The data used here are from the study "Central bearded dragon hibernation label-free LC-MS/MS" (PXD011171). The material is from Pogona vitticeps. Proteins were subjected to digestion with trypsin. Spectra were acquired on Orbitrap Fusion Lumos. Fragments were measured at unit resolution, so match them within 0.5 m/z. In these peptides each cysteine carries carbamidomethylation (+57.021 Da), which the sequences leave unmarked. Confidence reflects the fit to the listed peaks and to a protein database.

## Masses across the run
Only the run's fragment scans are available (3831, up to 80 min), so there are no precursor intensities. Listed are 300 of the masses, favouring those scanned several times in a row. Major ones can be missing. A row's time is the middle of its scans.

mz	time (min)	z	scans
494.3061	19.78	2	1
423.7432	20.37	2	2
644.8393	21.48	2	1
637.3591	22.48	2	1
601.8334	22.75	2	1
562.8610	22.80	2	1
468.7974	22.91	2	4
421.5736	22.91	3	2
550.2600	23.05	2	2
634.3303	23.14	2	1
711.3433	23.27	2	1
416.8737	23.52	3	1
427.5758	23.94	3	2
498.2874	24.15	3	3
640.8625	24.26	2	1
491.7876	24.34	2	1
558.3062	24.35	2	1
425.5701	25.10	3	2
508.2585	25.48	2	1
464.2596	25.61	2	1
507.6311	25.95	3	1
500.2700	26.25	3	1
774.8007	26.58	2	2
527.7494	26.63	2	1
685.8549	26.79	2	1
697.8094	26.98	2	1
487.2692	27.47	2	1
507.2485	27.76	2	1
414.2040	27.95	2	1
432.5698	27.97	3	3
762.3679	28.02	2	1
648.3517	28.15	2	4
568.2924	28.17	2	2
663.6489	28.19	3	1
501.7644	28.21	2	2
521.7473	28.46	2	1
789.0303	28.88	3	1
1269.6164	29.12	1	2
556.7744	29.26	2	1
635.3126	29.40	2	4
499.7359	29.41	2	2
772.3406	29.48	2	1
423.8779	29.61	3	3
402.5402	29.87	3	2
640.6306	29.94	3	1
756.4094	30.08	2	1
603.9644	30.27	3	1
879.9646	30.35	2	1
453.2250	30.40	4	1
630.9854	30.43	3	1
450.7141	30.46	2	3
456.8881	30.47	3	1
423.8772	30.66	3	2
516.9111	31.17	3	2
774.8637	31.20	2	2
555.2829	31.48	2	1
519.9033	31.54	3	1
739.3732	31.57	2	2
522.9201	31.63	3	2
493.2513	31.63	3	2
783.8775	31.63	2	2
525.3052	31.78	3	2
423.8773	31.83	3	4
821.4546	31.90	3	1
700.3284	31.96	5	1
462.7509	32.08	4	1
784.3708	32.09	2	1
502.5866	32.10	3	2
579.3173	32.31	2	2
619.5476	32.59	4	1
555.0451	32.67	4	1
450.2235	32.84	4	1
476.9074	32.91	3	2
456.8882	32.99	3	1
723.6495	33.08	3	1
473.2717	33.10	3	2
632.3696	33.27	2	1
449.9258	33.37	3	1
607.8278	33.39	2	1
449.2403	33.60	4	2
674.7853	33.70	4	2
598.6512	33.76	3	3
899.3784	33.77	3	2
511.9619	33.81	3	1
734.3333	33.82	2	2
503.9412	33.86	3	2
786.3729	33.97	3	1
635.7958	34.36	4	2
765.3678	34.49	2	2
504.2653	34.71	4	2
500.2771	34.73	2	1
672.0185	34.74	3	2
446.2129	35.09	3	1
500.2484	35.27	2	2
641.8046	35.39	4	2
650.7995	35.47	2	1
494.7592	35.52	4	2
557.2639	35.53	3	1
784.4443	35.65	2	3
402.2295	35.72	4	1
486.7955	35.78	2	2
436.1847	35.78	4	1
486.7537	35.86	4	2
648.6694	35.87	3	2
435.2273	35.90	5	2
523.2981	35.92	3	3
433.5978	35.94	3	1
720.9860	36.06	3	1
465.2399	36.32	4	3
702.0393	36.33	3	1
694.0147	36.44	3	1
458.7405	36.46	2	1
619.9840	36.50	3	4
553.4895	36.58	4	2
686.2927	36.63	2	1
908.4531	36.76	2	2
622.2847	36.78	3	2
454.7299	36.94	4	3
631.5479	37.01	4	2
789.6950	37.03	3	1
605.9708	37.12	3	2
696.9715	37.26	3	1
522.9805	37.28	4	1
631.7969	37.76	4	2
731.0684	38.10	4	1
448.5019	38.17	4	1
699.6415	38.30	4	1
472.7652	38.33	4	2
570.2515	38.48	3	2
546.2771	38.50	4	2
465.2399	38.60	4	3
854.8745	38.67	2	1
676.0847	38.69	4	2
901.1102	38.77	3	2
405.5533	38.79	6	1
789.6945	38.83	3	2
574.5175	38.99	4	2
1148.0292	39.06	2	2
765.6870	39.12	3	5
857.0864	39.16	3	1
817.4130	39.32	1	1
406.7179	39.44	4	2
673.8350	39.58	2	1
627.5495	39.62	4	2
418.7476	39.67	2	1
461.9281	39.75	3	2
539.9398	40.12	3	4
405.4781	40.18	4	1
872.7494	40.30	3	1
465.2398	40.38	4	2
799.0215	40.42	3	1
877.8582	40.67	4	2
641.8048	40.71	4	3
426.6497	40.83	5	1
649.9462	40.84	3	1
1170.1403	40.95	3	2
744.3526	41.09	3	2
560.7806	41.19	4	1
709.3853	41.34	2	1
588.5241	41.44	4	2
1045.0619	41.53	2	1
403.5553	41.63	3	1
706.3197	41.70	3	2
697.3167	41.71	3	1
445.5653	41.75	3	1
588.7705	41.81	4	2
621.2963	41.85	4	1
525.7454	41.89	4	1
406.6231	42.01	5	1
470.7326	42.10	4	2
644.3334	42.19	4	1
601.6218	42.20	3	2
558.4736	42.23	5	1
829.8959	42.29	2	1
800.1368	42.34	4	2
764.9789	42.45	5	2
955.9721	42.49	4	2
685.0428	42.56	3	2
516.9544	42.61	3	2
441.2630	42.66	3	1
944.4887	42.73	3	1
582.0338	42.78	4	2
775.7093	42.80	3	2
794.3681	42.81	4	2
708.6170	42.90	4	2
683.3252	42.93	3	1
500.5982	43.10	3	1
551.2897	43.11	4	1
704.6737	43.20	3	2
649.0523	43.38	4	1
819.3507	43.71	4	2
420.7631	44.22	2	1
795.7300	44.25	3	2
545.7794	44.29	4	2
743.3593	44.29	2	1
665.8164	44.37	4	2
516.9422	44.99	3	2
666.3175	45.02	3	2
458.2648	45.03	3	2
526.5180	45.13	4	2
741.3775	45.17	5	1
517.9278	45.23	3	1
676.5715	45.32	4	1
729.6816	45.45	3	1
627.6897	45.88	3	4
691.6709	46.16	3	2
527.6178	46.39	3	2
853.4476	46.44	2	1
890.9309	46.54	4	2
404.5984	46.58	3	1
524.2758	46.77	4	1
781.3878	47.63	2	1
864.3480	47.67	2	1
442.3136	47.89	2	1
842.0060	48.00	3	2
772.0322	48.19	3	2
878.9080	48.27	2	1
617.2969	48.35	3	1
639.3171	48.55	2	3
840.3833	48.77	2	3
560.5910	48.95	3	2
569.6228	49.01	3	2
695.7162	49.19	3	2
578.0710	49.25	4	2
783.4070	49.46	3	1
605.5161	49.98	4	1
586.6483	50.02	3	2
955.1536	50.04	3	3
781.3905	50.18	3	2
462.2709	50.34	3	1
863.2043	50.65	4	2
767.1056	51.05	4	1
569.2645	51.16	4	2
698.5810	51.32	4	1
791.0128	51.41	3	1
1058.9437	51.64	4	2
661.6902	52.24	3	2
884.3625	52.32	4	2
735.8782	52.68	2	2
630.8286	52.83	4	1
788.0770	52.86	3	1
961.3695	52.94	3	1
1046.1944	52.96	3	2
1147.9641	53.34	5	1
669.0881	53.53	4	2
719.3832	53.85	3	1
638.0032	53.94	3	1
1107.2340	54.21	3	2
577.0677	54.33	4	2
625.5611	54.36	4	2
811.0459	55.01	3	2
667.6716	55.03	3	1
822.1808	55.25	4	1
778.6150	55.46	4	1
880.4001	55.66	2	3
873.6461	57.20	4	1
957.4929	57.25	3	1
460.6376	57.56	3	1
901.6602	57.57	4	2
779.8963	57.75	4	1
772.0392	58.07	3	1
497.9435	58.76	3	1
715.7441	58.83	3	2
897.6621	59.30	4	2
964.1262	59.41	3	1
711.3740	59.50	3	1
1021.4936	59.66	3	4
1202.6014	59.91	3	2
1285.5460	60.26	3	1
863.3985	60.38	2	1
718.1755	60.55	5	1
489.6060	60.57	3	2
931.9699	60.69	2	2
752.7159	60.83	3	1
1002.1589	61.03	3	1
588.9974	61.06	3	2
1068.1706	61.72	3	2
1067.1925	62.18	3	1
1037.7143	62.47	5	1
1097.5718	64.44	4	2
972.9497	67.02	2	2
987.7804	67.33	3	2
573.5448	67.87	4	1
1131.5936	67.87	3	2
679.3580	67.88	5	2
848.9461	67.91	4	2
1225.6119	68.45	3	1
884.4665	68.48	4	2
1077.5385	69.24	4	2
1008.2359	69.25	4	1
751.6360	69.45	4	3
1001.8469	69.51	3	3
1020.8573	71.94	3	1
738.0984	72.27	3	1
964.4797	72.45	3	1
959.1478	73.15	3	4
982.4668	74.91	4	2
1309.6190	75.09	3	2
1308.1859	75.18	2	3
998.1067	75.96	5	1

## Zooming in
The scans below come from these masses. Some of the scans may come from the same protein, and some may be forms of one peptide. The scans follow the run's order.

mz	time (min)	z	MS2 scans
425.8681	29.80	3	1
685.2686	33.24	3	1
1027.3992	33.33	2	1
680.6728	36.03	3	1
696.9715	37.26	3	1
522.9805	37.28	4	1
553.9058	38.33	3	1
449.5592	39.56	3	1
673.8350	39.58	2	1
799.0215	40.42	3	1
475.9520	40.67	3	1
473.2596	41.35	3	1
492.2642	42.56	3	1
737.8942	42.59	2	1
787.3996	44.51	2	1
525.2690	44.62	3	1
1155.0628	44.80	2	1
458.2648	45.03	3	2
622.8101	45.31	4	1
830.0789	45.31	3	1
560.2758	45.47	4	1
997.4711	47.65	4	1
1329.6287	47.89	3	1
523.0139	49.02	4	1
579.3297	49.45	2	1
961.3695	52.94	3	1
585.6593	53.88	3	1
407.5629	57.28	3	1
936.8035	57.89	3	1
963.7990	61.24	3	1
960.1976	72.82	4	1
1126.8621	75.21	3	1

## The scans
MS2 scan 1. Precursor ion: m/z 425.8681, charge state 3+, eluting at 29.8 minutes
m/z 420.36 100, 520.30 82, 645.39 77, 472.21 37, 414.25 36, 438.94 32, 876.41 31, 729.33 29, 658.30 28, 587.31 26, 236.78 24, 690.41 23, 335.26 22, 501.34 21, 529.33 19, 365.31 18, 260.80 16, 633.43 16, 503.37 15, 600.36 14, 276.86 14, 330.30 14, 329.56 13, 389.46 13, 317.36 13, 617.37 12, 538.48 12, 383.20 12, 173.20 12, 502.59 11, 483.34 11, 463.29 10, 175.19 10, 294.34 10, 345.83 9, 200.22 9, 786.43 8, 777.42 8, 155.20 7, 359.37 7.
Labelled peaks:
* 175.19 = y1
* 335.26 = y2
* 472.21 = y3
* 236.78 = y3^2
* 587.31 = y4
* 294.34 = y4^2
* 658.30 = y5
* 729.33 = y6
* 365.31 = y6^2
* 876.41 = y7
* 438.94 = y7^2
* 538.48 = y9^2
* 359.37 = y9^3
* 600.36 = b6-H2O
* 786.43 = b8-H2O
* 173.20 = a2
* 383.20 = b4-NH3 or y10^3
* 529.33 = b5-H2O or y9-H2O^2
Leading candidate: EAAKFAADHCR
Est. probability: 99%
Source protein: Pyruvate dehydrogenase E1 component subunit alpha (PDHA1, A0A6J0TCX5)

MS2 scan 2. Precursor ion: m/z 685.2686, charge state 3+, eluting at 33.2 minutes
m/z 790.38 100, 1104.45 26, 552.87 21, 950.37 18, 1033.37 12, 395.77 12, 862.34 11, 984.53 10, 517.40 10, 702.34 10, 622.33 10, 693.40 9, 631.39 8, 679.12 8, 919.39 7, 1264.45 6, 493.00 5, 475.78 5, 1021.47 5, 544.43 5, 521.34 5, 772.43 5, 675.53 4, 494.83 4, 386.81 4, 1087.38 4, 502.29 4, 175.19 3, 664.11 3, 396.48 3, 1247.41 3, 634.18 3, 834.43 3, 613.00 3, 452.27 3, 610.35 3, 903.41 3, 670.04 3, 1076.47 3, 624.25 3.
Labelled peaks:
* 175.19 = y1
* 521.34 = y4
* 622.33 = y5
* 693.40 = y6
* 790.38 = y7
* 395.77 = y7^2
* 950.37 = y8
* 475.78 = y8^2
* 1021.47 = y9
* 502.29 = b4
* 631.39 = b5
* 702.34 = b6
* 862.34 = b7
* 919.39 = b8
* 1033.37 = b9
* 517.40 = b9^2
* 1104.45 = b10
* 552.87 = b10^2
* 1264.45 = b11
* 772.43 = y7-H2O
* 834.43 = a7
Leading candidate: NSHYEACGNACPATCADR
Est. probability: 99%
Source protein: IgGFc-binding protein-like (LOC110091486, A0A6J0VEL6)

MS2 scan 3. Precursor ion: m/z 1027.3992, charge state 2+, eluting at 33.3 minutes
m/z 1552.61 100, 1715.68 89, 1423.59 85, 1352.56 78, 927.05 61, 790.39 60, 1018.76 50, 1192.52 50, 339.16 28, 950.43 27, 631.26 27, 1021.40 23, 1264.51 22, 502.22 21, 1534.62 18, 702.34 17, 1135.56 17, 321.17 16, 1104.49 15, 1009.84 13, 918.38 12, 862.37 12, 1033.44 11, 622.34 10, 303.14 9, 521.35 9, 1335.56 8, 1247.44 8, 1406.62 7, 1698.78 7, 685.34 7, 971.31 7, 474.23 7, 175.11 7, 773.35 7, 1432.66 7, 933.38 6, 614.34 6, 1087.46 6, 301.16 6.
Same neutral mass as scan 2, at another charge and at about the same time. Shared peaks include scan 2's b10, b11, y1, y4, y5, y7, y8 and y9.
Labelled peaks:
* 175.11 = y1
* 521.35 = y4
* 622.34 = y5
* 790.39 = y7
* 950.43 = y8
* 1021.40 = y9
* 1135.56 = y10
* 1192.52 = y11
* 1352.56 = y12
* 1423.59 = y13
* 1552.61 = y14
* 1715.68 = y15
* 927.05 = y16^2
* 339.16 = b3
* 502.22 = b4
* 631.26 = b5
* 702.34 = b6
* 862.37 = b7
* 1033.44 = b9
* 1104.49 = b10
* 1264.51 = b11
* 1432.66 = b13
* 773.35 = y7-NH3
* 933.38 = y8-NH3
* 1335.56 = y12-NH3
* 1406.62 = y13-NH3
* 1534.62 = y14-H2O
* 1698.78 = y15-NH3
* 321.17 = b3-H2O
* 614.34 = b5-NH3
* 685.34 = b6-NH3
* 1087.46 = b10-NH3
* 1247.44 = b11-NH3
* 474.23 = a4
* 1018.76 = prec-H2O^2
Leading candidate: NSHYEACGNACPATCADR
Est. probability: 99%
Source protein: IgGFc-binding protein-like (LOC110091486, A0A6J0VEL6)

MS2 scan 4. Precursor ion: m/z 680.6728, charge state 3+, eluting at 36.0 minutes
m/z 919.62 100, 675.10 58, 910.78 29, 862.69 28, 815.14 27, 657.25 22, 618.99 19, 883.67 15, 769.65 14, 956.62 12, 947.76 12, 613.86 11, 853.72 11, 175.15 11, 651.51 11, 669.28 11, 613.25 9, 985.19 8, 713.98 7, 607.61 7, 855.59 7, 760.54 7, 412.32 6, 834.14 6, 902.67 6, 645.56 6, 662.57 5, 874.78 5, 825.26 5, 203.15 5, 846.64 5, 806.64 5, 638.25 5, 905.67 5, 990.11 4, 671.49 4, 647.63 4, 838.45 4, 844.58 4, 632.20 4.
Labelled peaks: nothing assigned
Leading candidate: unknown

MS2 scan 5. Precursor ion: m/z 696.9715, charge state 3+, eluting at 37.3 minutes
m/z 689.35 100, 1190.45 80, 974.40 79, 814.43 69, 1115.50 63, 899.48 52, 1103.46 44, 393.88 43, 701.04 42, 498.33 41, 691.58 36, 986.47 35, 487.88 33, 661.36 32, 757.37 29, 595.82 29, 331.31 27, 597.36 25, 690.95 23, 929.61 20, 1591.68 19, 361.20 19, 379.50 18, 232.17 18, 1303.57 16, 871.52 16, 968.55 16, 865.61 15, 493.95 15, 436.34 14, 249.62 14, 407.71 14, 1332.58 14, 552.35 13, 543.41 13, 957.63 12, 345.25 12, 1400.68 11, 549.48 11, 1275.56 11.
Labelled peaks:
* 232.17 = y2
* 361.20 = y3
* 498.33 = y4
* 249.62 = y4^2
* 597.36 = y5
* 757.37 = y6
* 379.50 = y6^2
* 814.43 = y7
* 407.71 = y7^2
* 974.40 = y8
* 487.88 = y8^2
* 1103.46 = y9
* 552.35 = y9^2
* 1190.45 = y10
* 595.82 = y10^2
* 1303.57 = y11
* 1400.68 = y12
* 701.04 = y12^2
* 689.35 = b6
* 345.25 = b6^2
* 393.88 = b7^2
* 899.48 = b8
* 986.47 = b9
* 493.95 = b9^2
* 1115.50 = b10
* 1275.56 = b11
* 1332.58 = b12
* 1591.68 = b14
* 929.61 = b16^2
* 543.41 = y9-H2O^2
* 968.55 = b9-H2O
* 549.48 = b10-H2O^2
* 661.36 = a6
* 871.52 = a8
* 690.95 = prec-H2O^3
Leading candidate: SGERCVPLSECGCVHEGR
Est. probability: 99%
Source protein: IgGFc-binding protein-like (LOC110091486, A0A6J0VEL6)

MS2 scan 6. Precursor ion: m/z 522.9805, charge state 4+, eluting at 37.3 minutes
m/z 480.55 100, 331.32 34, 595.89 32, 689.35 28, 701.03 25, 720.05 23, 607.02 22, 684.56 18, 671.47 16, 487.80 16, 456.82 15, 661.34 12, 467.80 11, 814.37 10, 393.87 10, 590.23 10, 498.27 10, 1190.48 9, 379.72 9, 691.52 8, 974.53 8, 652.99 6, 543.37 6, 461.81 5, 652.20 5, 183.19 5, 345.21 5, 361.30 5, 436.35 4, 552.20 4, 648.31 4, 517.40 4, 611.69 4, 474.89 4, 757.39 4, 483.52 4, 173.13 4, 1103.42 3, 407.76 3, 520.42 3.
Same neutral mass as scan 5, at another charge and at about the same time. Shared peaks include that scan's y7^2, y8, y8^2, y9, y9^2, y10, y10^2 and y12^2.
Labelled peaks:
* 361.30 = y3
* 498.27 = y4
* 757.39 = y6
* 814.37 = y7
* 407.76 = y7^2
* 974.53 = y8
* 487.80 = y8^2
* 1103.42 = y9
* 552.20 = y9^2
* 1190.48 = y10
* 595.89 = y10^2
* 652.20 = y11^2
* 701.03 = y12^2
* 467.80 = y12^3
* 590.23 = b5
* 689.35 = b6
* 345.21 = b6^2
* 393.87 = b7^2
* 543.37 = y9-H2O^2
* 661.34 = a6
Leading candidate: SGERCVPLSECGCVHEGR
Est. probability: 99%
Source protein: IgGFc-binding protein-like (LOC110091486, A0A6J0VEL6)

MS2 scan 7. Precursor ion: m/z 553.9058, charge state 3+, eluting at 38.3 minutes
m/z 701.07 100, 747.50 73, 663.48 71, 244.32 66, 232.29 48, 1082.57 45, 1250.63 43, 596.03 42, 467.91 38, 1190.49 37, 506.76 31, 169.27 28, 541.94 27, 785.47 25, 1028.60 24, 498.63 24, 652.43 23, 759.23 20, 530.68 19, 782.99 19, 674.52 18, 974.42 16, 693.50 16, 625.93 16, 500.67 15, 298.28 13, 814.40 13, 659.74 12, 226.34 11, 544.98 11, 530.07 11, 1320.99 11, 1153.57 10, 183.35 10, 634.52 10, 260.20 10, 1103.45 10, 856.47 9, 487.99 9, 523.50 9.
Compared with scan 5, this peptide measures about 429.20 Da lighter. Shared peaks include scan 5's y2, y7, y8, y8^2, y9, y10, y10^2 and y12^2. Moved by the same mass: that scan's b6 to 260.20 (b2 here).
Labelled peaks:
* 232.29 = y2
* 814.40 = y7
* 974.42 = y8
* 487.99 = y8^2
* 1103.45 = y9
* 1190.49 = y10
* 596.03 = y10^2
* 652.43 = y11^2
* 701.07 = y12^2
* 467.91 = y12^3
* 500.67 = y13^3
* 260.20 = b2
* 523.50 = b9-H2O^2
Leading candidate: CVPLSECGCVHEGR
Est. probability: 99%
Source protein: IgGFc-binding protein-like (LOC110091486, A0A6J0VEL6)

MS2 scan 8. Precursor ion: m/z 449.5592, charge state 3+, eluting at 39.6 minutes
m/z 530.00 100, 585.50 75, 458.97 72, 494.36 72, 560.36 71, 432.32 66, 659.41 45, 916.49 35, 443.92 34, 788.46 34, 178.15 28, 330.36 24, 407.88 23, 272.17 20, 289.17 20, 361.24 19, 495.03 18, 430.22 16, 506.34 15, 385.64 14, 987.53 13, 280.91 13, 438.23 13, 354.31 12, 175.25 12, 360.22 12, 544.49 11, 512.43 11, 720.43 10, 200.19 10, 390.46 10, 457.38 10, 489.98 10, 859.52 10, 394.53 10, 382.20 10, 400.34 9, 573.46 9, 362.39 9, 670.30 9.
Labelled peaks:
* 175.25 = y1
* 361.24 = y2
* 432.32 = y3
* 560.36 = y4
* 280.91 = y4^2
* 659.41 = y5
* 788.46 = y6
* 859.52 = y7
* 430.22 = y7^2
* 916.49 = y8
* 458.97 = y8^2
* 987.53 = y9
* 494.36 = y9^2
* 530.00 = y10^2
* 289.17 = b2
* 360.22 = b3
* 670.30 = b7-H2O
* 394.53 = b8^2 or y6^2
* 443.92 = prec-H2O^3
Leading candidate: CQAAGAEVKAWR
Est. probability: 99%
Source protein: IgGFc-binding protein-like (LOC110091486, A0A6J0VEL6)

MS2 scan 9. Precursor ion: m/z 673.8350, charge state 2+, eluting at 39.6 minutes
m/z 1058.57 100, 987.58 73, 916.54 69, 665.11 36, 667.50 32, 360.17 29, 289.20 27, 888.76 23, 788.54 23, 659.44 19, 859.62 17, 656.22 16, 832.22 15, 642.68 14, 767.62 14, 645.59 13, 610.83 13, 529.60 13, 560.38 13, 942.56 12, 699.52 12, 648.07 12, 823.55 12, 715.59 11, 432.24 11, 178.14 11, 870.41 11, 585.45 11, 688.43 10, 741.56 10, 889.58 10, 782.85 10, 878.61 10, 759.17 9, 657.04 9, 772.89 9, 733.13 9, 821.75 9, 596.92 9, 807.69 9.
Same neutral mass as scan 8, at another charge and at about the same time. Recurring here: scan 8's b3, y3, y4, y5, y6, y7, y8 and y9.
Labelled peaks:
* 432.24 = y3
* 560.38 = y4
* 659.44 = y5
* 788.54 = y6
* 859.62 = y7
* 916.54 = y8
* 987.58 = y9
* 1058.57 = y10
* 289.20 = b2
* 360.17 = b3
* 688.43 = b7
* 665.11 = prec-H2O^2
Leading candidate: CQAAGAEVKAWR
Est. probability: 99%
Source protein: IgGFc-binding protein-like (LOC110091486, A0A6J0VEL6)

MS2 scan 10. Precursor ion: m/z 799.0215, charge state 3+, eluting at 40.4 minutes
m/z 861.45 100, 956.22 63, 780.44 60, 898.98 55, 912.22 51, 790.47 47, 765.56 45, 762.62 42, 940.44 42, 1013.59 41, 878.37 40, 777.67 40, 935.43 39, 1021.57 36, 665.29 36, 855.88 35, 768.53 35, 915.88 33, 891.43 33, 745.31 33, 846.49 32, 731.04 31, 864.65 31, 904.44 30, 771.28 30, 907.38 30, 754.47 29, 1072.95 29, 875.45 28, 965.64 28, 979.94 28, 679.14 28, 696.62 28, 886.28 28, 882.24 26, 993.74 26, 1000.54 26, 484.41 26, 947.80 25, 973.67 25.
Labelled peaks:
* 665.29 = y6
* 861.45 = y8
* 1021.57 = y9
* 484.41 = b4
Leading candidate: LKELPGCSAGCSNCPVCSAAEK
Est. probability: 90%
Source protein: IgGFc-binding protein-like (LOC110091486, A0A6J0VEL6)

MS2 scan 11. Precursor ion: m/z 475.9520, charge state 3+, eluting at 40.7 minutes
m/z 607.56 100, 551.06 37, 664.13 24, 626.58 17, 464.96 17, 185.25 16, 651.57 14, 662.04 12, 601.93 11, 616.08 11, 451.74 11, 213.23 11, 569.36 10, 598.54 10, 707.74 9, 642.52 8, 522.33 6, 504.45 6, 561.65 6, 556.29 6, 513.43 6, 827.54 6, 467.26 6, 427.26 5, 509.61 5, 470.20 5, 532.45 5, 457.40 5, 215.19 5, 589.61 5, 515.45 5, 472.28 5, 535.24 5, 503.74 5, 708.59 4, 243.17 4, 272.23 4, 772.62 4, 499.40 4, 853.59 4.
Labelled peaks:
* 272.23 = y2
* 513.43 = y4
* 642.52 = y5
* 827.54 = y7
* 464.96 = y8^2
* 522.33 = y9^2
* 551.06 = y10^2
* 607.56 = y11^2
* 664.13 = y12^2
* 213.23 = b2
* 457.40 = b9^2
* 626.58 = b12^2
* 598.54 = y11-H2O^2
* 185.25 = a2
Leading candidate: VLLGDTGKEKLPR
Est. probability: 99%
Source protein: Small ribosomal subunit protein uS17 (RPS11, A0ABM5FVJ4)

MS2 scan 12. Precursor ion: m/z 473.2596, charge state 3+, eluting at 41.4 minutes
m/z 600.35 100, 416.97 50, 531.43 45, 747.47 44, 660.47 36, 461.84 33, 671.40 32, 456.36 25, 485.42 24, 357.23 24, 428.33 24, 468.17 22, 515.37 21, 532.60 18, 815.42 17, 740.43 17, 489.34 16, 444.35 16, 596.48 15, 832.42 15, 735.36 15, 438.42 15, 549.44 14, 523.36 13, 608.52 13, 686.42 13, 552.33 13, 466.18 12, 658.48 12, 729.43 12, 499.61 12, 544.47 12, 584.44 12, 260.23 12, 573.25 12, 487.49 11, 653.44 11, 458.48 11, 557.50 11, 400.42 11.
Labelled peaks:
* 260.23 = y2
* 444.35 = y4
* 531.43 = y5
* 660.47 = y6
* 747.47 = y7
* 357.23 = b3
* 428.33 = b4
* 485.42 = b5
* 600.35 = b6
* 671.40 = b7
* 523.36 = b11^2
* 740.43 = b8-H2O
* 532.60 = y5+i
Leading candidate: RTVAGDASESALLK
Est. probability: 99%
Source protein: a variant or close relative of Sodium/potassium-transporting ATPase subunit alpha (ATP1A3, A0ABM5ETC5)

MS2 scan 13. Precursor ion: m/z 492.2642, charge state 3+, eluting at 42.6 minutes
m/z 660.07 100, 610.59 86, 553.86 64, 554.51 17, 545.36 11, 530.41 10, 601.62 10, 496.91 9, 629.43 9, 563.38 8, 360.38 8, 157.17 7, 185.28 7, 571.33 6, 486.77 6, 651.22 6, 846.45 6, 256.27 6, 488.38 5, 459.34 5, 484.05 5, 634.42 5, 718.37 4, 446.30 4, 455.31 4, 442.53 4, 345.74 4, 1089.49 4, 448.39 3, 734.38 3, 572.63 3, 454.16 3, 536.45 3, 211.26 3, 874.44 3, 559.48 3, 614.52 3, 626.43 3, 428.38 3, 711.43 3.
Labelled peaks:
* 563.38 = y5
* 360.38 = y6^2
* 446.30 = y8^2
* 496.91 = y9^2
* 553.86 = y10^2
* 610.59 = y11^2
* 660.07 = y12^2
* 256.27 = b3
* 874.44 = y8-NH3
* 601.62 = y11-H2O^2
* 455.31 = a5
* 545.36 = y5-H2O or y10-NH3^2
Leading candidate: GVVINTGDRTVMGR
Est. probability: 99%
Source protein: a variant or close relative of Sodium/potassium-transporting ATPase subunit alpha (ATP1A3, A0ABM5ETC5)

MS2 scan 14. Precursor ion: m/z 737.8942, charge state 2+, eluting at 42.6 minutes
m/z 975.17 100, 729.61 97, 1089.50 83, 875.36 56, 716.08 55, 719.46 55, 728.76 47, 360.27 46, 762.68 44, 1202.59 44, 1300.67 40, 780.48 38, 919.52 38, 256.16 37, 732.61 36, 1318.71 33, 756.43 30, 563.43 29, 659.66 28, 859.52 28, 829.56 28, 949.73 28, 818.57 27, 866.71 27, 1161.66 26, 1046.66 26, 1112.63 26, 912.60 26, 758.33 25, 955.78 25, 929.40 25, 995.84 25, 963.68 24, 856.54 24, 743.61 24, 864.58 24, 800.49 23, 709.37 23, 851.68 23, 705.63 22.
Labelled peaks:
* 563.43 = y5
* 719.46 = y6
* 1318.71 = y12
* 709.37 = y13^2
* 256.16 = b3
* 756.43 = b8
* 912.60 = b9
* 1112.63 = b11
* 1300.67 = b13
* 1089.50 = y10-NH3
* 1202.59 = y11-NH3
* 728.76 = prec-H2O^2
Leading candidate: GVVINTGDRTVMGR
Est. probability: 99%
Source protein: a variant or close relative of Sodium/potassium-transporting ATPase subunit alpha (ATP1A3, A0ABM5ETC5)

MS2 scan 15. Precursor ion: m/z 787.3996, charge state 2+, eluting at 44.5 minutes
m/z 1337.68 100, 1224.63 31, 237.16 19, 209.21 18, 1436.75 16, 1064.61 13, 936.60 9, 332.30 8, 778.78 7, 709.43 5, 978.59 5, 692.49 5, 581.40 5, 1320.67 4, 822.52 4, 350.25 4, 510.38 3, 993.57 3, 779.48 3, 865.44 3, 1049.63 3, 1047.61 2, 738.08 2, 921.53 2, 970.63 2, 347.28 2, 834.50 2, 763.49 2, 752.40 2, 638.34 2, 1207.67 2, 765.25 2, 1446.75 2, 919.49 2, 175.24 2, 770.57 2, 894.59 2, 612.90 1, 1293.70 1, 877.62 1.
Labelled peaks:
* 175.24 = y1
* 347.28 = y3
* 581.40 = y5
* 709.43 = y6
* 822.52 = y7
* 936.60 = y8
* 1224.63 = y10
* 1337.68 = y11
* 1436.75 = y12
* 237.16 = b2
* 350.25 = b3
* 638.34 = b5
* 752.40 = b6
* 865.44 = b7
* 993.57 = b8
* 692.49 = y6-NH3
* 919.49 = y8-NH3
* 1207.67 = y10-NH3
* 1320.67 = y11-NH3
* 332.30 = b3-H2O
* 209.21 = a2
* 1064.61 = y9 or b9
Leading candidate: HVLCQNLQAYTAR
Est. probability: 99%
Source protein: IgGFc-binding protein-like (LOC110091486, A0A6J0VEL6)

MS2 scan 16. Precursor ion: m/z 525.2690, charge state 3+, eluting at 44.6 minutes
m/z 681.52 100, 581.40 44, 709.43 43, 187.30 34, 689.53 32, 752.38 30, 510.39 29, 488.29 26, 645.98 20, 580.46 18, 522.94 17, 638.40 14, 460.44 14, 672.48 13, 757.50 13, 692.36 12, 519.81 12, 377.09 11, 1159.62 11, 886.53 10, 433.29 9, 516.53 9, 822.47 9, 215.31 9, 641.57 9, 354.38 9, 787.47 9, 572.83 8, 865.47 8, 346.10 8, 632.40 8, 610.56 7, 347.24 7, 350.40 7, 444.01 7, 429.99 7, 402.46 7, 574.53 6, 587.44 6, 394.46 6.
Same neutral mass as scan 15, in a different charge state and at about the same time. The peaks in common include scan 15's b3, b5, b6, b7, y5, y6 and y7.
Labelled peaks:
* 510.39 = y4
* 581.40 = y5
* 709.43 = y6
* 822.47 = y7
* 350.40 = b3
* 638.40 = b5
* 752.38 = b6
* 377.09 = b6^2
* 865.47 = b7
* 433.29 = b7^2
* 488.29 = b8-H2O^2
Leading candidate: HVLCQNLQAYTAR
Est. probability: 99%
Source protein: IgGFc-binding protein-like (LOC110091486, A0A6J0VEL6)

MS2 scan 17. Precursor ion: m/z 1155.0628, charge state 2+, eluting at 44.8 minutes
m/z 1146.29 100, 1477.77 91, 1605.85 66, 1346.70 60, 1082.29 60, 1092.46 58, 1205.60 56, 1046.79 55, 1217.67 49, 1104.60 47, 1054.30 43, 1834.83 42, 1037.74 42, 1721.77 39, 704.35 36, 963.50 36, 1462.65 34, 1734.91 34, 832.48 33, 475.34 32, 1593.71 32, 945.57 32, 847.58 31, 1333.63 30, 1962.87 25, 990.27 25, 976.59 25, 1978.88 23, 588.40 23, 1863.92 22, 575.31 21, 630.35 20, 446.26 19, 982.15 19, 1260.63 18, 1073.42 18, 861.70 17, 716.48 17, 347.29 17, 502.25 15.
Labelled peaks: nothing assigned
Leading candidate: none found

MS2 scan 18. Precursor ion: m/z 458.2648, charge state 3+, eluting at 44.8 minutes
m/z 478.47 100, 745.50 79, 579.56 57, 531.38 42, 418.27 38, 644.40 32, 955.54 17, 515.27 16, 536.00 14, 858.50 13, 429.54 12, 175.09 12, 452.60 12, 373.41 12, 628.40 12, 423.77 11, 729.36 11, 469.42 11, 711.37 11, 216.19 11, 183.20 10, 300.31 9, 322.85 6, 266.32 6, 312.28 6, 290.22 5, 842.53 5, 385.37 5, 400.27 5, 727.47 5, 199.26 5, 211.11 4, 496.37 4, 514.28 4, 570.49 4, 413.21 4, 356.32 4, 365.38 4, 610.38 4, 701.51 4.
Labelled peaks:
* 175.09 = y1
* 290.22 = y2
* 418.27 = y3
* 531.38 = y4
* 266.32 = y4^2
* 644.40 = y5
* 322.85 = y5^2
* 745.50 = y6
* 373.41 = y6^2
* 858.50 = y7
* 536.00 = y9^2
* 579.56 = y10^2
* 216.19 = b2
* 515.27 = b5
* 628.40 = b6
* 729.36 = b7
* 365.38 = b7^2
* 842.53 = b8
* 514.28 = y4-NH3
* 727.47 = y6-H2O
* 570.49 = y10-H2O^2
* 610.38 = b6-H2O
* 711.37 = b7-H2O
* 429.54 = y11^3 or y7^2
* 469.42 = b9-H2O^2 or y8-H2O^2
* 478.47 = y8^2 or b9^2
* 955.54 = b9 or y8
* 452.60 = prec-H2O^3
Leading candidate: SKSDPITLLKDR
Est. probability: 99%
Source protein: Pyruvate dehydrogenase E1 component subunit alpha (PDHA1, A0A6J0TCX5)

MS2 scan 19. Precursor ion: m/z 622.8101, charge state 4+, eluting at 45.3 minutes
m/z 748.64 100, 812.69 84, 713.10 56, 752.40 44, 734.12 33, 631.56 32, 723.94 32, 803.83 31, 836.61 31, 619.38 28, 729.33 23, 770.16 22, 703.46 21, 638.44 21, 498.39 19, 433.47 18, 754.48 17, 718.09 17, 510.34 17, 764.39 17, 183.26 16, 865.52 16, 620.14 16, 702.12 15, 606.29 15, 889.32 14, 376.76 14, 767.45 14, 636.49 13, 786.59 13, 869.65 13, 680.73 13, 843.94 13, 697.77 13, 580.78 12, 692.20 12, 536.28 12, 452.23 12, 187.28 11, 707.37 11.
Compared with scan 16, this peptide measures about 914.43 Da heavier. Recurring here: scan 16's b5, b6, b6^2, b7 and b7^2.
Labelled peaks:
* 580.78 = y11^2
* 631.56 = y12^2
* 713.10 = y13^2
* 748.64 = y14^2
* 812.69 = y15^2
* 510.34 = b4
* 638.44 = b5
* 752.40 = b6
* 376.76 = b6^2
* 865.52 = b7
* 433.47 = b7^2
Leading candidate: HVLCQNLQAYTARCQAAGAEVK
Est. probability: 90%
Source protein: IgGFc-binding protein-like (LOC110091486, A0A6J0VEL6)

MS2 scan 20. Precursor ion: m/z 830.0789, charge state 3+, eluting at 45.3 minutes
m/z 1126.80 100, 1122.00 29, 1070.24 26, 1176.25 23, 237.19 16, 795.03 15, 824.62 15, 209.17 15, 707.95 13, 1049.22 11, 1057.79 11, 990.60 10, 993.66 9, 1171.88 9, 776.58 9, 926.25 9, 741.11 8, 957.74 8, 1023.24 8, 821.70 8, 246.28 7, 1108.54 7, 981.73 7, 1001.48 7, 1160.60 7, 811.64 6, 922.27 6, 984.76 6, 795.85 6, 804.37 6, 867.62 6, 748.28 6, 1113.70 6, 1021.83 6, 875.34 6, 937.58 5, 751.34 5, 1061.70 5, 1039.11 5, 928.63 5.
Labelled peaks:
* 246.28 = y2
* 1160.60 = y11
* 926.25 = y17^2
* 1070.24 = y19^2
* 1126.80 = y20^2
* 1176.25 = y21^2
* 237.19 = b2
* 1057.79 = b19^2
* 1122.00 = b20^2
* 1171.88 = b21^2
* 707.95 = y19-H2O^3
* 984.76 = b17-H2O^2
* 209.17 = a2
* 993.66 = b17^2 or b8
Leading candidate: HVLCQNLQAYTARCQAAGAEVK
Est. probability: 99%
Source protein: IgGFc-binding protein-like (LOC110091486, A0A6J0VEL6)

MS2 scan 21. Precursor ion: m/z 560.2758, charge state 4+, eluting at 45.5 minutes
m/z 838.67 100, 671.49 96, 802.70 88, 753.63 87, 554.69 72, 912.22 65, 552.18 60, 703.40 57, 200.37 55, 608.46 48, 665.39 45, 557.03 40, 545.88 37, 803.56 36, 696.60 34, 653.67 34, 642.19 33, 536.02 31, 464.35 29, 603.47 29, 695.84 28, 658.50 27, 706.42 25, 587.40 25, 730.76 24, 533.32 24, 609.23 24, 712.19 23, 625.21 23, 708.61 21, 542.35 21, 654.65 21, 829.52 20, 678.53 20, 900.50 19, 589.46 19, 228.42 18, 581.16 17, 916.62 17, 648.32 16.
Labelled peaks:
* 589.46 = y5
* 703.40 = y6
* 545.88 = y9^2
* 603.47 = y10^2
* 695.84 = y12^2
* 464.35 = y12^3
* 753.63 = y13^2
* 536.02 = y14^3
* 838.67 = y15^2
* 912.22 = y16^2
* 642.19 = y17^3
* 658.50 = y11-H2O^2
* 829.52 = y15-H2O^2
* 802.70 = y14^2 or y7
Leading candidate: NLSTFAVDGKDCKVNGDIER
Est. probability: 99%
Source protein: Glutamine amidotransferase-like class 1 domain-containing protein 3, mitochondrial (GATD3, A0ABM5FY16)

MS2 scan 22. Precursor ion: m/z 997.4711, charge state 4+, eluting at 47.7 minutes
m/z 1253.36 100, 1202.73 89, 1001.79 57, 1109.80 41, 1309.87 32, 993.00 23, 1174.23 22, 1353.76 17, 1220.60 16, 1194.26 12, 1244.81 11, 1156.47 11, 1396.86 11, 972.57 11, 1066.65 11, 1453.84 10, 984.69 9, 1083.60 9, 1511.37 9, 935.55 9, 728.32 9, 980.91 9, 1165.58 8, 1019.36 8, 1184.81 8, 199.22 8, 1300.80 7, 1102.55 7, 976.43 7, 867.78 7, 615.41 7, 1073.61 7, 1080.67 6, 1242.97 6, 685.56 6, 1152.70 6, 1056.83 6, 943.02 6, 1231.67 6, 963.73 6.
Labelled peaks:
* 615.41 = y5
* 972.57 = y8
* 1073.61 = y9
* 1220.60 = y10
* 1109.80 = y19^2
* 1174.23 = y20^2
* 1202.73 = y21^2
* 1253.36 = y22^2
* 1309.87 = y23^2
* 1396.86 = y25^2
* 1453.84 = y26^2
* 1511.37 = y27^2
* 1083.60 = y29^3
* 685.56 = b13^2
* 1156.47 = b22^2
* 1300.80 = y23-H2O^2
* 984.69 = b19-H2O^2
* 199.22 = a2
* 1001.79 = y17^2 or y27-H2O^3
* 993.00 = prec-H2O^4
Leading candidate: IISAHGCKVDNSSLTGESEPQTRSPDFTNENPLETR
Est. probability: 90%
Source protein: a variant or close relative of Sodium/potassium-transporting ATPase subunit alpha (ATP1A3, A0ABM5ETC5)

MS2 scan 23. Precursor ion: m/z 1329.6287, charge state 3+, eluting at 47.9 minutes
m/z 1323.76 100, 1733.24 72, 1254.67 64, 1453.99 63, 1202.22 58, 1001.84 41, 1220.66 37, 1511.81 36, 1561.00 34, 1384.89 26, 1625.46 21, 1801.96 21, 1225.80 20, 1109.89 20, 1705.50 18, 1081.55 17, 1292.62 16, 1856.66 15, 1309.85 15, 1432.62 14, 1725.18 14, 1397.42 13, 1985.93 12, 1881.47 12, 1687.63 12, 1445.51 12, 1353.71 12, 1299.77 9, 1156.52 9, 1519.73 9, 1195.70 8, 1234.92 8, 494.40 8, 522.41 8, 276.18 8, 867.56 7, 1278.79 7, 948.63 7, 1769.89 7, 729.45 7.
Same neutral mass as scan 22, at another charge and at about the same time. The peaks in common include scan 22's b22^2, y10, y19^2, y23^2 and y26^2.
Labelled peaks:
* 276.18 = y2
* 729.45 = y6
* 1220.66 = y10
* 1432.62 = y12
* 1519.73 = y13
* 1109.89 = y19^2
* 1309.85 = y23^2
* 1453.99 = y26^2
* 1561.00 = y28^2
* 1733.24 = y31^2
* 1801.96 = y32^2
* 522.41 = b5
* 867.56 = b8
* 1081.55 = b10
* 1769.89 = b17
* 1985.93 = b19
* 1156.52 = b22^2
* 1234.92 = b23^2
* 1856.66 = b34^2
* 948.63 = b9-H2O
* 1225.80 = b23-H2O^2
* 494.40 = a5
* 1001.84 = y17^2 or y27-H2O^3
* 1195.70 = b11 or y32-H2O^3
* 1254.67 = a12 or y34^3
* 1323.76 = prec-H2O^3
Leading candidate: IISAHGCKVDNSSLTGESEPQTRSPDFTNENPLETR
Est. probability: 90%
Source protein: a variant or close relative of Sodium/potassium-transporting ATPase subunit alpha (ATP1A3, A0ABM5ETC5)

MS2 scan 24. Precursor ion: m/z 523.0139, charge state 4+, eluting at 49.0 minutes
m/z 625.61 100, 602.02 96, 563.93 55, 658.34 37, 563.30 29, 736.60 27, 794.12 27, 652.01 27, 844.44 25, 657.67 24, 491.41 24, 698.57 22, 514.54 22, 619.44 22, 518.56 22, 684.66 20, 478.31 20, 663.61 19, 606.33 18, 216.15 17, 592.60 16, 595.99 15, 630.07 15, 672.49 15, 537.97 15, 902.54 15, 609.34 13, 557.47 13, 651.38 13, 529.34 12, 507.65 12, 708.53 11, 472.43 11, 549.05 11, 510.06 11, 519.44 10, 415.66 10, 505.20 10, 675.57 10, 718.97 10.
Labelled peaks:
* 478.31 = y4
* 606.33 = y5
* 537.97 = y9^2
* 602.02 = y10^2
* 651.38 = y11^2
* 736.60 = y13^2
* 794.12 = y14^2
* 844.44 = y15^2
* 625.61 = y17^3
* 663.61 = y18^3
* 216.15 = b2
* 658.34 = b7-NH3
* 472.43 = y8^2 or y12^3
* 518.56 = prec-H2O^4
Leading candidate: TNADTDGLVKMLSHKSTDR
Est. probability: 99%
Source protein: Dihydrolipoyl dehydrogenase (DLD, A0A6J0SFW3)

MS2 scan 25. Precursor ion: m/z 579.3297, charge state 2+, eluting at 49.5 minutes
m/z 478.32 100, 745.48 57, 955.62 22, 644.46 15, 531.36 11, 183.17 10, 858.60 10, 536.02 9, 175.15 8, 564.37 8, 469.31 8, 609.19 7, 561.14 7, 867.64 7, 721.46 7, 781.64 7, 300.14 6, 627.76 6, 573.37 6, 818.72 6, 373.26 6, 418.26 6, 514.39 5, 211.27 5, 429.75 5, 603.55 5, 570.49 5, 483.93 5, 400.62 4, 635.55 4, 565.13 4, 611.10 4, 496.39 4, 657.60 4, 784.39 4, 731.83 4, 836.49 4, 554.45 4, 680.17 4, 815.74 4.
Against scan 18, the neutral mass is about 215.13 Da lighter. Shared peaks include that scan's y3, y4, y5, y6, y6^2, y7 and y9^2. Shifted by that mass: that scan's b5 to 300.14 (b3 here).
Labelled peaks:
* 418.26 = y3
* 531.36 = y4
* 644.46 = y5
* 745.48 = y6
* 373.26 = y6^2
* 858.60 = y7
* 955.62 = y8
* 478.32 = y8^2
* 536.02 = y9^2
* 300.14 = b3
* 496.39 = b5-H2O
* 175.15 = y1 or a2
* 570.49 = prec-H2O^2
Leading candidate: SDPITLLKDR
Est. probability: 99%
Source protein: Pyruvate dehydrogenase E1 component subunit alpha (PDHA1, A0A6J0TCX5)

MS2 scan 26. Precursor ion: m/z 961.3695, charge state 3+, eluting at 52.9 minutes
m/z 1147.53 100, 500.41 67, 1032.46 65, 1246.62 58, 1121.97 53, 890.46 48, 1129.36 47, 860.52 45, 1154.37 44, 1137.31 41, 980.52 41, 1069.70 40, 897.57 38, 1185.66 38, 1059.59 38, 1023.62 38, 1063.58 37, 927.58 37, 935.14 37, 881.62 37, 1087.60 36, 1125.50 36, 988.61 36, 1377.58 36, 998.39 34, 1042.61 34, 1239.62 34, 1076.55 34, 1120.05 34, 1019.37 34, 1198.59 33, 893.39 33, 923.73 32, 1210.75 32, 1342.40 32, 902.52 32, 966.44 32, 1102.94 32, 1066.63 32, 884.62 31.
Labelled peaks:
* 500.41 = y4
* 860.52 = y7
* 1032.46 = y9
* 1147.53 = y10
* 1246.62 = y11
* 1377.58 = y12
* 1342.40 = b11
Leading candidate: NCFEGCQCNDGYMVDGDTCVPIDR
Est. probability: 90%
Source protein: IgGFc-binding protein-like (LOC110091486, A0A6J0VEL6)

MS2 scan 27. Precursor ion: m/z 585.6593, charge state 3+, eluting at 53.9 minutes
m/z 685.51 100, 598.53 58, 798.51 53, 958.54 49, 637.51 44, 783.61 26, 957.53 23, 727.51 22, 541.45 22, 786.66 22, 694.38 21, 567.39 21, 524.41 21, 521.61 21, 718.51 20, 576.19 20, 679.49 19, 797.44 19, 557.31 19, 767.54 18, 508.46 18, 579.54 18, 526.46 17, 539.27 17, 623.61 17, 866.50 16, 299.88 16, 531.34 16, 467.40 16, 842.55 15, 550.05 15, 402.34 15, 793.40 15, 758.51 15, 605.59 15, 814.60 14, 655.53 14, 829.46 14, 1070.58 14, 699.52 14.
Labelled peaks:
* 402.34 = y4
* 598.53 = y6
* 299.88 = y6^2
* 685.51 = y7
* 798.51 = y8
* 958.54 = y9
* 842.55 = y16^2
* 467.40 = b5
* 524.41 = b6
* 637.51 = b7
* 797.44 = b8
* 957.53 = b9
* 1070.58 = b10
* 579.54 = b11^2
Leading candidate: AGKPIGLCCISPVLAAK
Est. probability: 99%
Source protein: Glutamine amidotransferase-like class 1 domain-containing protein 3, mitochondrial (GATD3, A0ABM5FY16)

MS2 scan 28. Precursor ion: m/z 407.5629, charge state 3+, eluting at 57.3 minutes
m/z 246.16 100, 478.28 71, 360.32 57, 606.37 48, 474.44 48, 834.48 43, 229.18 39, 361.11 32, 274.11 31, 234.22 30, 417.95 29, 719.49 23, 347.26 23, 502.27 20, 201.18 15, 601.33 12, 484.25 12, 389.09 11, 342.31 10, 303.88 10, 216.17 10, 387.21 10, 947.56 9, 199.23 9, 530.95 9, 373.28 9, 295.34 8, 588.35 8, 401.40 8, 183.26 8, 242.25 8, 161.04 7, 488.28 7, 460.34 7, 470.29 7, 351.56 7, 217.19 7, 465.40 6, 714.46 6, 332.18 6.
Labelled peaks:
* 234.22 = y2
* 347.26 = y3
* 478.28 = y4
* 606.37 = y5
* 303.88 = y5^2
* 719.49 = y6
* 360.32 = y6^2
* 834.48 = y7
* 417.95 = y7^2
* 947.56 = y8
* 474.44 = y8^2
* 530.95 = y9^2
* 274.11 = b2
* 387.21 = b3
* 502.27 = b4
* 216.17 = y2-H2O
* 460.34 = y4-H2O
* 588.35 = y5-H2O
* 465.40 = y8-H2O^2
* 484.25 = b4-H2O
* 246.16 = a2
Leading candidate: CILDLKMLSK
Est. probability: 99%
Source protein: ATP synthase subunit b (ATP5PB, A0A6J0SN53)

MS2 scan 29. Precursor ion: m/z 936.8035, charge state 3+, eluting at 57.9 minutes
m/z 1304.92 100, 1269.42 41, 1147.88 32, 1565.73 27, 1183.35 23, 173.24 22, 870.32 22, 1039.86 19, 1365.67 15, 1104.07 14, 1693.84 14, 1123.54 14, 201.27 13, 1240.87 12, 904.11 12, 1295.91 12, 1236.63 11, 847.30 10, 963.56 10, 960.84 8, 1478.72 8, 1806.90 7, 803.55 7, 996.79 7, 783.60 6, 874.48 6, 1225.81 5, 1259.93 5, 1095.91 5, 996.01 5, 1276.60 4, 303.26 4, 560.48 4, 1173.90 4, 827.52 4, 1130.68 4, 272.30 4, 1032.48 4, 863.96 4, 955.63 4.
Labelled peaks:
* 303.26 = y2
* 560.48 = y4
* 803.55 = y7
* 963.56 = y8
* 1123.54 = y9
* 1236.63 = y10
* 1365.67 = y11
* 1478.72 = y12
* 1565.73 = y13
* 783.60 = y13^2
* 1693.84 = y14
* 847.30 = y14^2
* 1806.90 = y15
* 904.11 = y15^2
* 960.84 = y16^2
* 996.01 = y17^2
* 1039.86 = y18^2
* 1104.07 = y19^2
* 1147.88 = y20^2
* 1183.35 = y21^2
* 1240.87 = y22^2
* 827.52 = y22^3
* 1269.42 = y23^2
* 1304.92 = y24^2
* 870.32 = y24^3
* 201.27 = b2
* 272.30 = b3
* 1032.48 = b20^2
* 1295.91 = y24-H2O^2
* 1225.81 = b13-H2O
* 173.24 = a2
Leading candidate: TVAGDASESALLKSIELCCGSVKEQR
Est. probability: 99%
Source protein: a variant or close relative of Sodium/potassium-transporting ATPase subunit alpha (ATP1A3, A0ABM5ETC5)

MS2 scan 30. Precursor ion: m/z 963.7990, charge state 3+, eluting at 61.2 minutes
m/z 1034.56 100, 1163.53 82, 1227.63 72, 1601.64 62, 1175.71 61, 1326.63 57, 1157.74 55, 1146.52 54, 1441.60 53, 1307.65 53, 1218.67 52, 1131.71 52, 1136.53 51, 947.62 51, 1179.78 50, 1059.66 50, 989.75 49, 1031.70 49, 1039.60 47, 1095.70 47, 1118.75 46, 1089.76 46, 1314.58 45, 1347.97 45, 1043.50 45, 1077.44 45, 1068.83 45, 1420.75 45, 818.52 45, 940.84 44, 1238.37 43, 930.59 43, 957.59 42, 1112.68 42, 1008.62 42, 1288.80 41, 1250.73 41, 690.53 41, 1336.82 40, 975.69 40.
Labelled peaks:
* 818.52 = y6
* 947.62 = y7
* 1034.56 = y8
* 1163.53 = y9
* 1326.63 = y10
* 1441.60 = y11
* 1601.64 = y12
* 1112.68 = y18^2
* 975.69 = b9
* 1175.71 = b11
* 1288.80 = b12
* 1157.74 = b11-H2O
Leading candidate: ETPLKPIPVEALCDYESEQCQLNR
Est. probability: 90%
Source protein: Periplakin (PPL, A0ABM5EZ85)

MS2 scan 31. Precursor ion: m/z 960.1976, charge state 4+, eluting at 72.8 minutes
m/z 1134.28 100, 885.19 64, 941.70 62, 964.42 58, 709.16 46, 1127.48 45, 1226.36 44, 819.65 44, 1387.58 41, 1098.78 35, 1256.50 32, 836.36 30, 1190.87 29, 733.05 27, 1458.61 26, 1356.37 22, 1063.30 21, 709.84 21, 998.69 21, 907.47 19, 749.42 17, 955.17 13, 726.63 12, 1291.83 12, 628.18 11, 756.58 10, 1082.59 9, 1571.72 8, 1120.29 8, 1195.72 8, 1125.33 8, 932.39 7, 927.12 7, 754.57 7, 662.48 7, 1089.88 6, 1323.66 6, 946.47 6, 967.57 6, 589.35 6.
Labelled peaks:
* 589.35 = y5
* 749.42 = y6
* 836.36 = y7
* 907.47 = y8
* 964.42 = y9
* 1127.48 = y10
* 1256.50 = y11
* 1387.58 = y12
* 1458.61 = y13
* 1571.72 = y14
* 1082.59 = b10
* 1195.72 = b11
* 1323.66 = b13
* 662.48 = b13^2
* 726.63 = b15^2
* 819.65 = b17^2
* 885.19 = b18^2
* 941.70 = b19^2
* 628.18 = b19^3
* 998.69 = b20^2
* 1063.30 = b21^2
* 709.16 = b21^3
* 1098.78 = b22^2
* 733.05 = b22^3
* 1134.28 = b23^2
* 756.58 = b23^3
* 1190.87 = b24^2
* 1226.36 = b25^2
* 1291.83 = b26^2
* 1356.37 = b27^2
* 946.47 = y9-H2O
* 932.39 = b19-H2O^2
Leading candidate: STDRMLGAHILGAGAGEMINEAALAMEYGASCEDVAR
Est. probability: 99%
Source protein: Dihydrolipoyl dehydrogenase (DLD, A0A6J0SFW3)

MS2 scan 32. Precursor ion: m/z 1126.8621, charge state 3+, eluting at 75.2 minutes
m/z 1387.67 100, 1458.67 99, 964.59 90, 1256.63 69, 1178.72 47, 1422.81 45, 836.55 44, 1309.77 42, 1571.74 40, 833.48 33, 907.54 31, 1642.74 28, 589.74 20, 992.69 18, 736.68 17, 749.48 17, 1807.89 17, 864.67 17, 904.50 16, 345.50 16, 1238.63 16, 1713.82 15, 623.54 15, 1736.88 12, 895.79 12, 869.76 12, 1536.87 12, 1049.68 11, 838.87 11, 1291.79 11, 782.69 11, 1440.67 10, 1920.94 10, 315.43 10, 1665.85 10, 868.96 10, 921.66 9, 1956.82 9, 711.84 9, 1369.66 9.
Relative to scan 31, this peptide measures about 459.20 Da lighter. The peaks in common include that scan's y6, y7, y8, y9, y11, y12, y13 and y14. Shifted by that mass, divided by the ion's charge: that scan's b10 to 623.54 (b6 here), b11 to 736.68 (b7 here), b13 to 864.67 (b9 here), b19^2 to 711.84 (b15^2 here), b21^2 to 833.48 (b17^2 here).
Labelled peaks:
* 345.50 = y3
* 749.48 = y6
* 836.55 = y7
* 907.54 = y8
* 964.59 = y9
* 1256.63 = y11
* 1387.67 = y12
* 1458.67 = y13
* 1571.74 = y14
* 1642.74 = y15
* 1713.82 = y16
* 1956.82 = y18
* 623.54 = b6
* 736.68 = b7
* 864.67 = b9
* 921.66 = b10
* 992.69 = b11
* 1049.68 = b12
* 1178.72 = b13
* 1309.77 = b14
* 1422.81 = b15
* 711.84 = b15^2
* 1536.87 = b16
* 1665.85 = b17
* 833.48 = b17^2
* 1736.88 = b18
* 868.96 = b18^2
* 1807.89 = b19
* 904.50 = b19^2
* 1920.94 = b20
* 1238.63 = y11-H2O
* 1440.67 = y13-H2O
* 1291.79 = b14-H2O
* 895.79 = b19-H2O^2
* 589.74 = b13^2 or y5
* 1369.66 = y12-H2O or y27-H2O^2
Leading candidate: MLGAHILGAGAGEMINEAALAMEYGASCEDVAR
Est. probability: 99%
Source protein: Dihydrolipoyl dehydrogenase (DLD, A0A6J0SFW3)

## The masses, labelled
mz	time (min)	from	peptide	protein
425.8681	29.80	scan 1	EAAKFAADHCR	PDHA1
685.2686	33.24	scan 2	NSHYEACGNACPATCADR	IgGFc-binding protein-like (A0A6J0VEL6)
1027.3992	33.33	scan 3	NSHYEACGNACPATCADR	IgGFc-binding protein-like (A0A6J0VEL6)
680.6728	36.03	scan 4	unassigned	-
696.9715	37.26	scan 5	SGERCVPLSECGCVHEGR	IgGFc-binding protein-like (A0A6J0VEL6)
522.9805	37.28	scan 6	SGERCVPLSECGCVHEGR	IgGFc-binding protein-like (A0A6J0VEL6)
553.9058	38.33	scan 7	CVPLSECGCVHEGR	IgGFc-binding protein-like (A0A6J0VEL6)
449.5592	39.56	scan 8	CQAAGAEVKAWR	IgGFc-binding protein-like (A0A6J0VEL6)
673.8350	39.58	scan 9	CQAAGAEVKAWR	IgGFc-binding protein-like (A0A6J0VEL6)
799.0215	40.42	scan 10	LKELPGCSAGCSNCPVCSAAEK	IgGFc-binding protein-like (A0A6J0VEL6)
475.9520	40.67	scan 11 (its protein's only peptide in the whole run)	VLLGDTGKEKLPR	RPS11 (rests on one peptide)
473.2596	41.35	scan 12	RTVAGDASESALLK	a variant or close relative of ATP1A3
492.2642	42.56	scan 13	GVVINTGDRTVMGR	a variant or close relative of ATP1A3
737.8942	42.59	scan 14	GVVINTGDRTVMGR	a variant or close relative of ATP1A3
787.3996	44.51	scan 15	HVLCQNLQAYTAR	IgGFc-binding protein-like (A0A6J0VEL6)
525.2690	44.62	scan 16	HVLCQNLQAYTAR	IgGFc-binding protein-like (A0A6J0VEL6)
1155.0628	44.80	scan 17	unassigned	-
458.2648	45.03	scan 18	SKSDPITLLKDR	PDHA1
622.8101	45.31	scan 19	HVLCQNLQAYTARCQAAGAEVK	IgGFc-binding protein-like (A0A6J0VEL6)
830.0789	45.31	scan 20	HVLCQNLQAYTARCQAAGAEVK	IgGFc-binding protein-like (A0A6J0VEL6)
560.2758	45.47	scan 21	NLSTFAVDGKDCKVNGDIER	GATD3
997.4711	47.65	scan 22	IISAHGCKVDNSSLTGESEPQTRSPDFTNENPLETR	a variant or close relative of ATP1A3
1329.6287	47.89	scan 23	IISAHGCKVDNSSLTGESEPQTRSPDFTNENPLETR	a variant or close relative of ATP1A3
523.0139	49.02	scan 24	TNADTDGLVKMLSHKSTDR	DLD
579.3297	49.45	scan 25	SDPITLLKDR	PDHA1
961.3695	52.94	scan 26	NCFEGCQCNDGYMVDGDTCVPIDR	IgGFc-binding protein-like (A0A6J0VEL6)
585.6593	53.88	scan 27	AGKPIGLCCISPVLAAK	GATD3
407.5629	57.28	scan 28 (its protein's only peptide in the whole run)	CILDLKMLSK	ATP5PB (rests on one peptide)
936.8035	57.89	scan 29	TVAGDASESALLKSIELCCGSVKEQR	a variant or close relative of ATP1A3
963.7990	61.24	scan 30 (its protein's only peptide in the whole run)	ETPLKPIPVEALCDYESEQCQLNR	PPL (rests on one peptide)
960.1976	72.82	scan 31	STDRMLGAHILGAGAGEMINEAALAMEYGASCEDVAR	DLD
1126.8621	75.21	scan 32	MLGAHILGAGAGEMINEAALAMEYGASCEDVAR	DLD

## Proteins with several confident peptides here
- Scans 1, 18 and 25: 3 peptides of Pyruvate dehydrogenase E1 component subunit alpha (PDHA1, A0A6J0TCX5). These scans cover residues 274-284 and 322-333 of its 400 residues.
- Scans 2, 3, 5, 6, 7, 8, 9, 10, 15, 16, 19, 20 and 26: 8 peptides of IgGFc-binding protein-like (LOC110091486, A0A6J0VEL6). These scans cover residues 448-465, 731-752, 875-892, 1189-1213 and 1251-1274 of its 1505 residues.
- Scans 12, 13, 14, 22, 23 and 29: 4 peptides of Sodium/potassium-transporting ATPase subunit alpha (ATP1A3, A0ABM5ETC5) or of its close relatives.
- Scans 21 and 27: 2 peptides of Glutamine amidotransferase-like class 1 domain-containing protein 3, mitochondrial (GATD3, A0ABM5FY16). These scans cover residues 140-159 and 167-183 of its 266 residues.
- Scans 24, 31 and 32: 3 peptides of Dihydrolipoyl dehydrogenase (DLD, A0A6J0SFW3). These scans cover residues 430-481 of its 508 residues.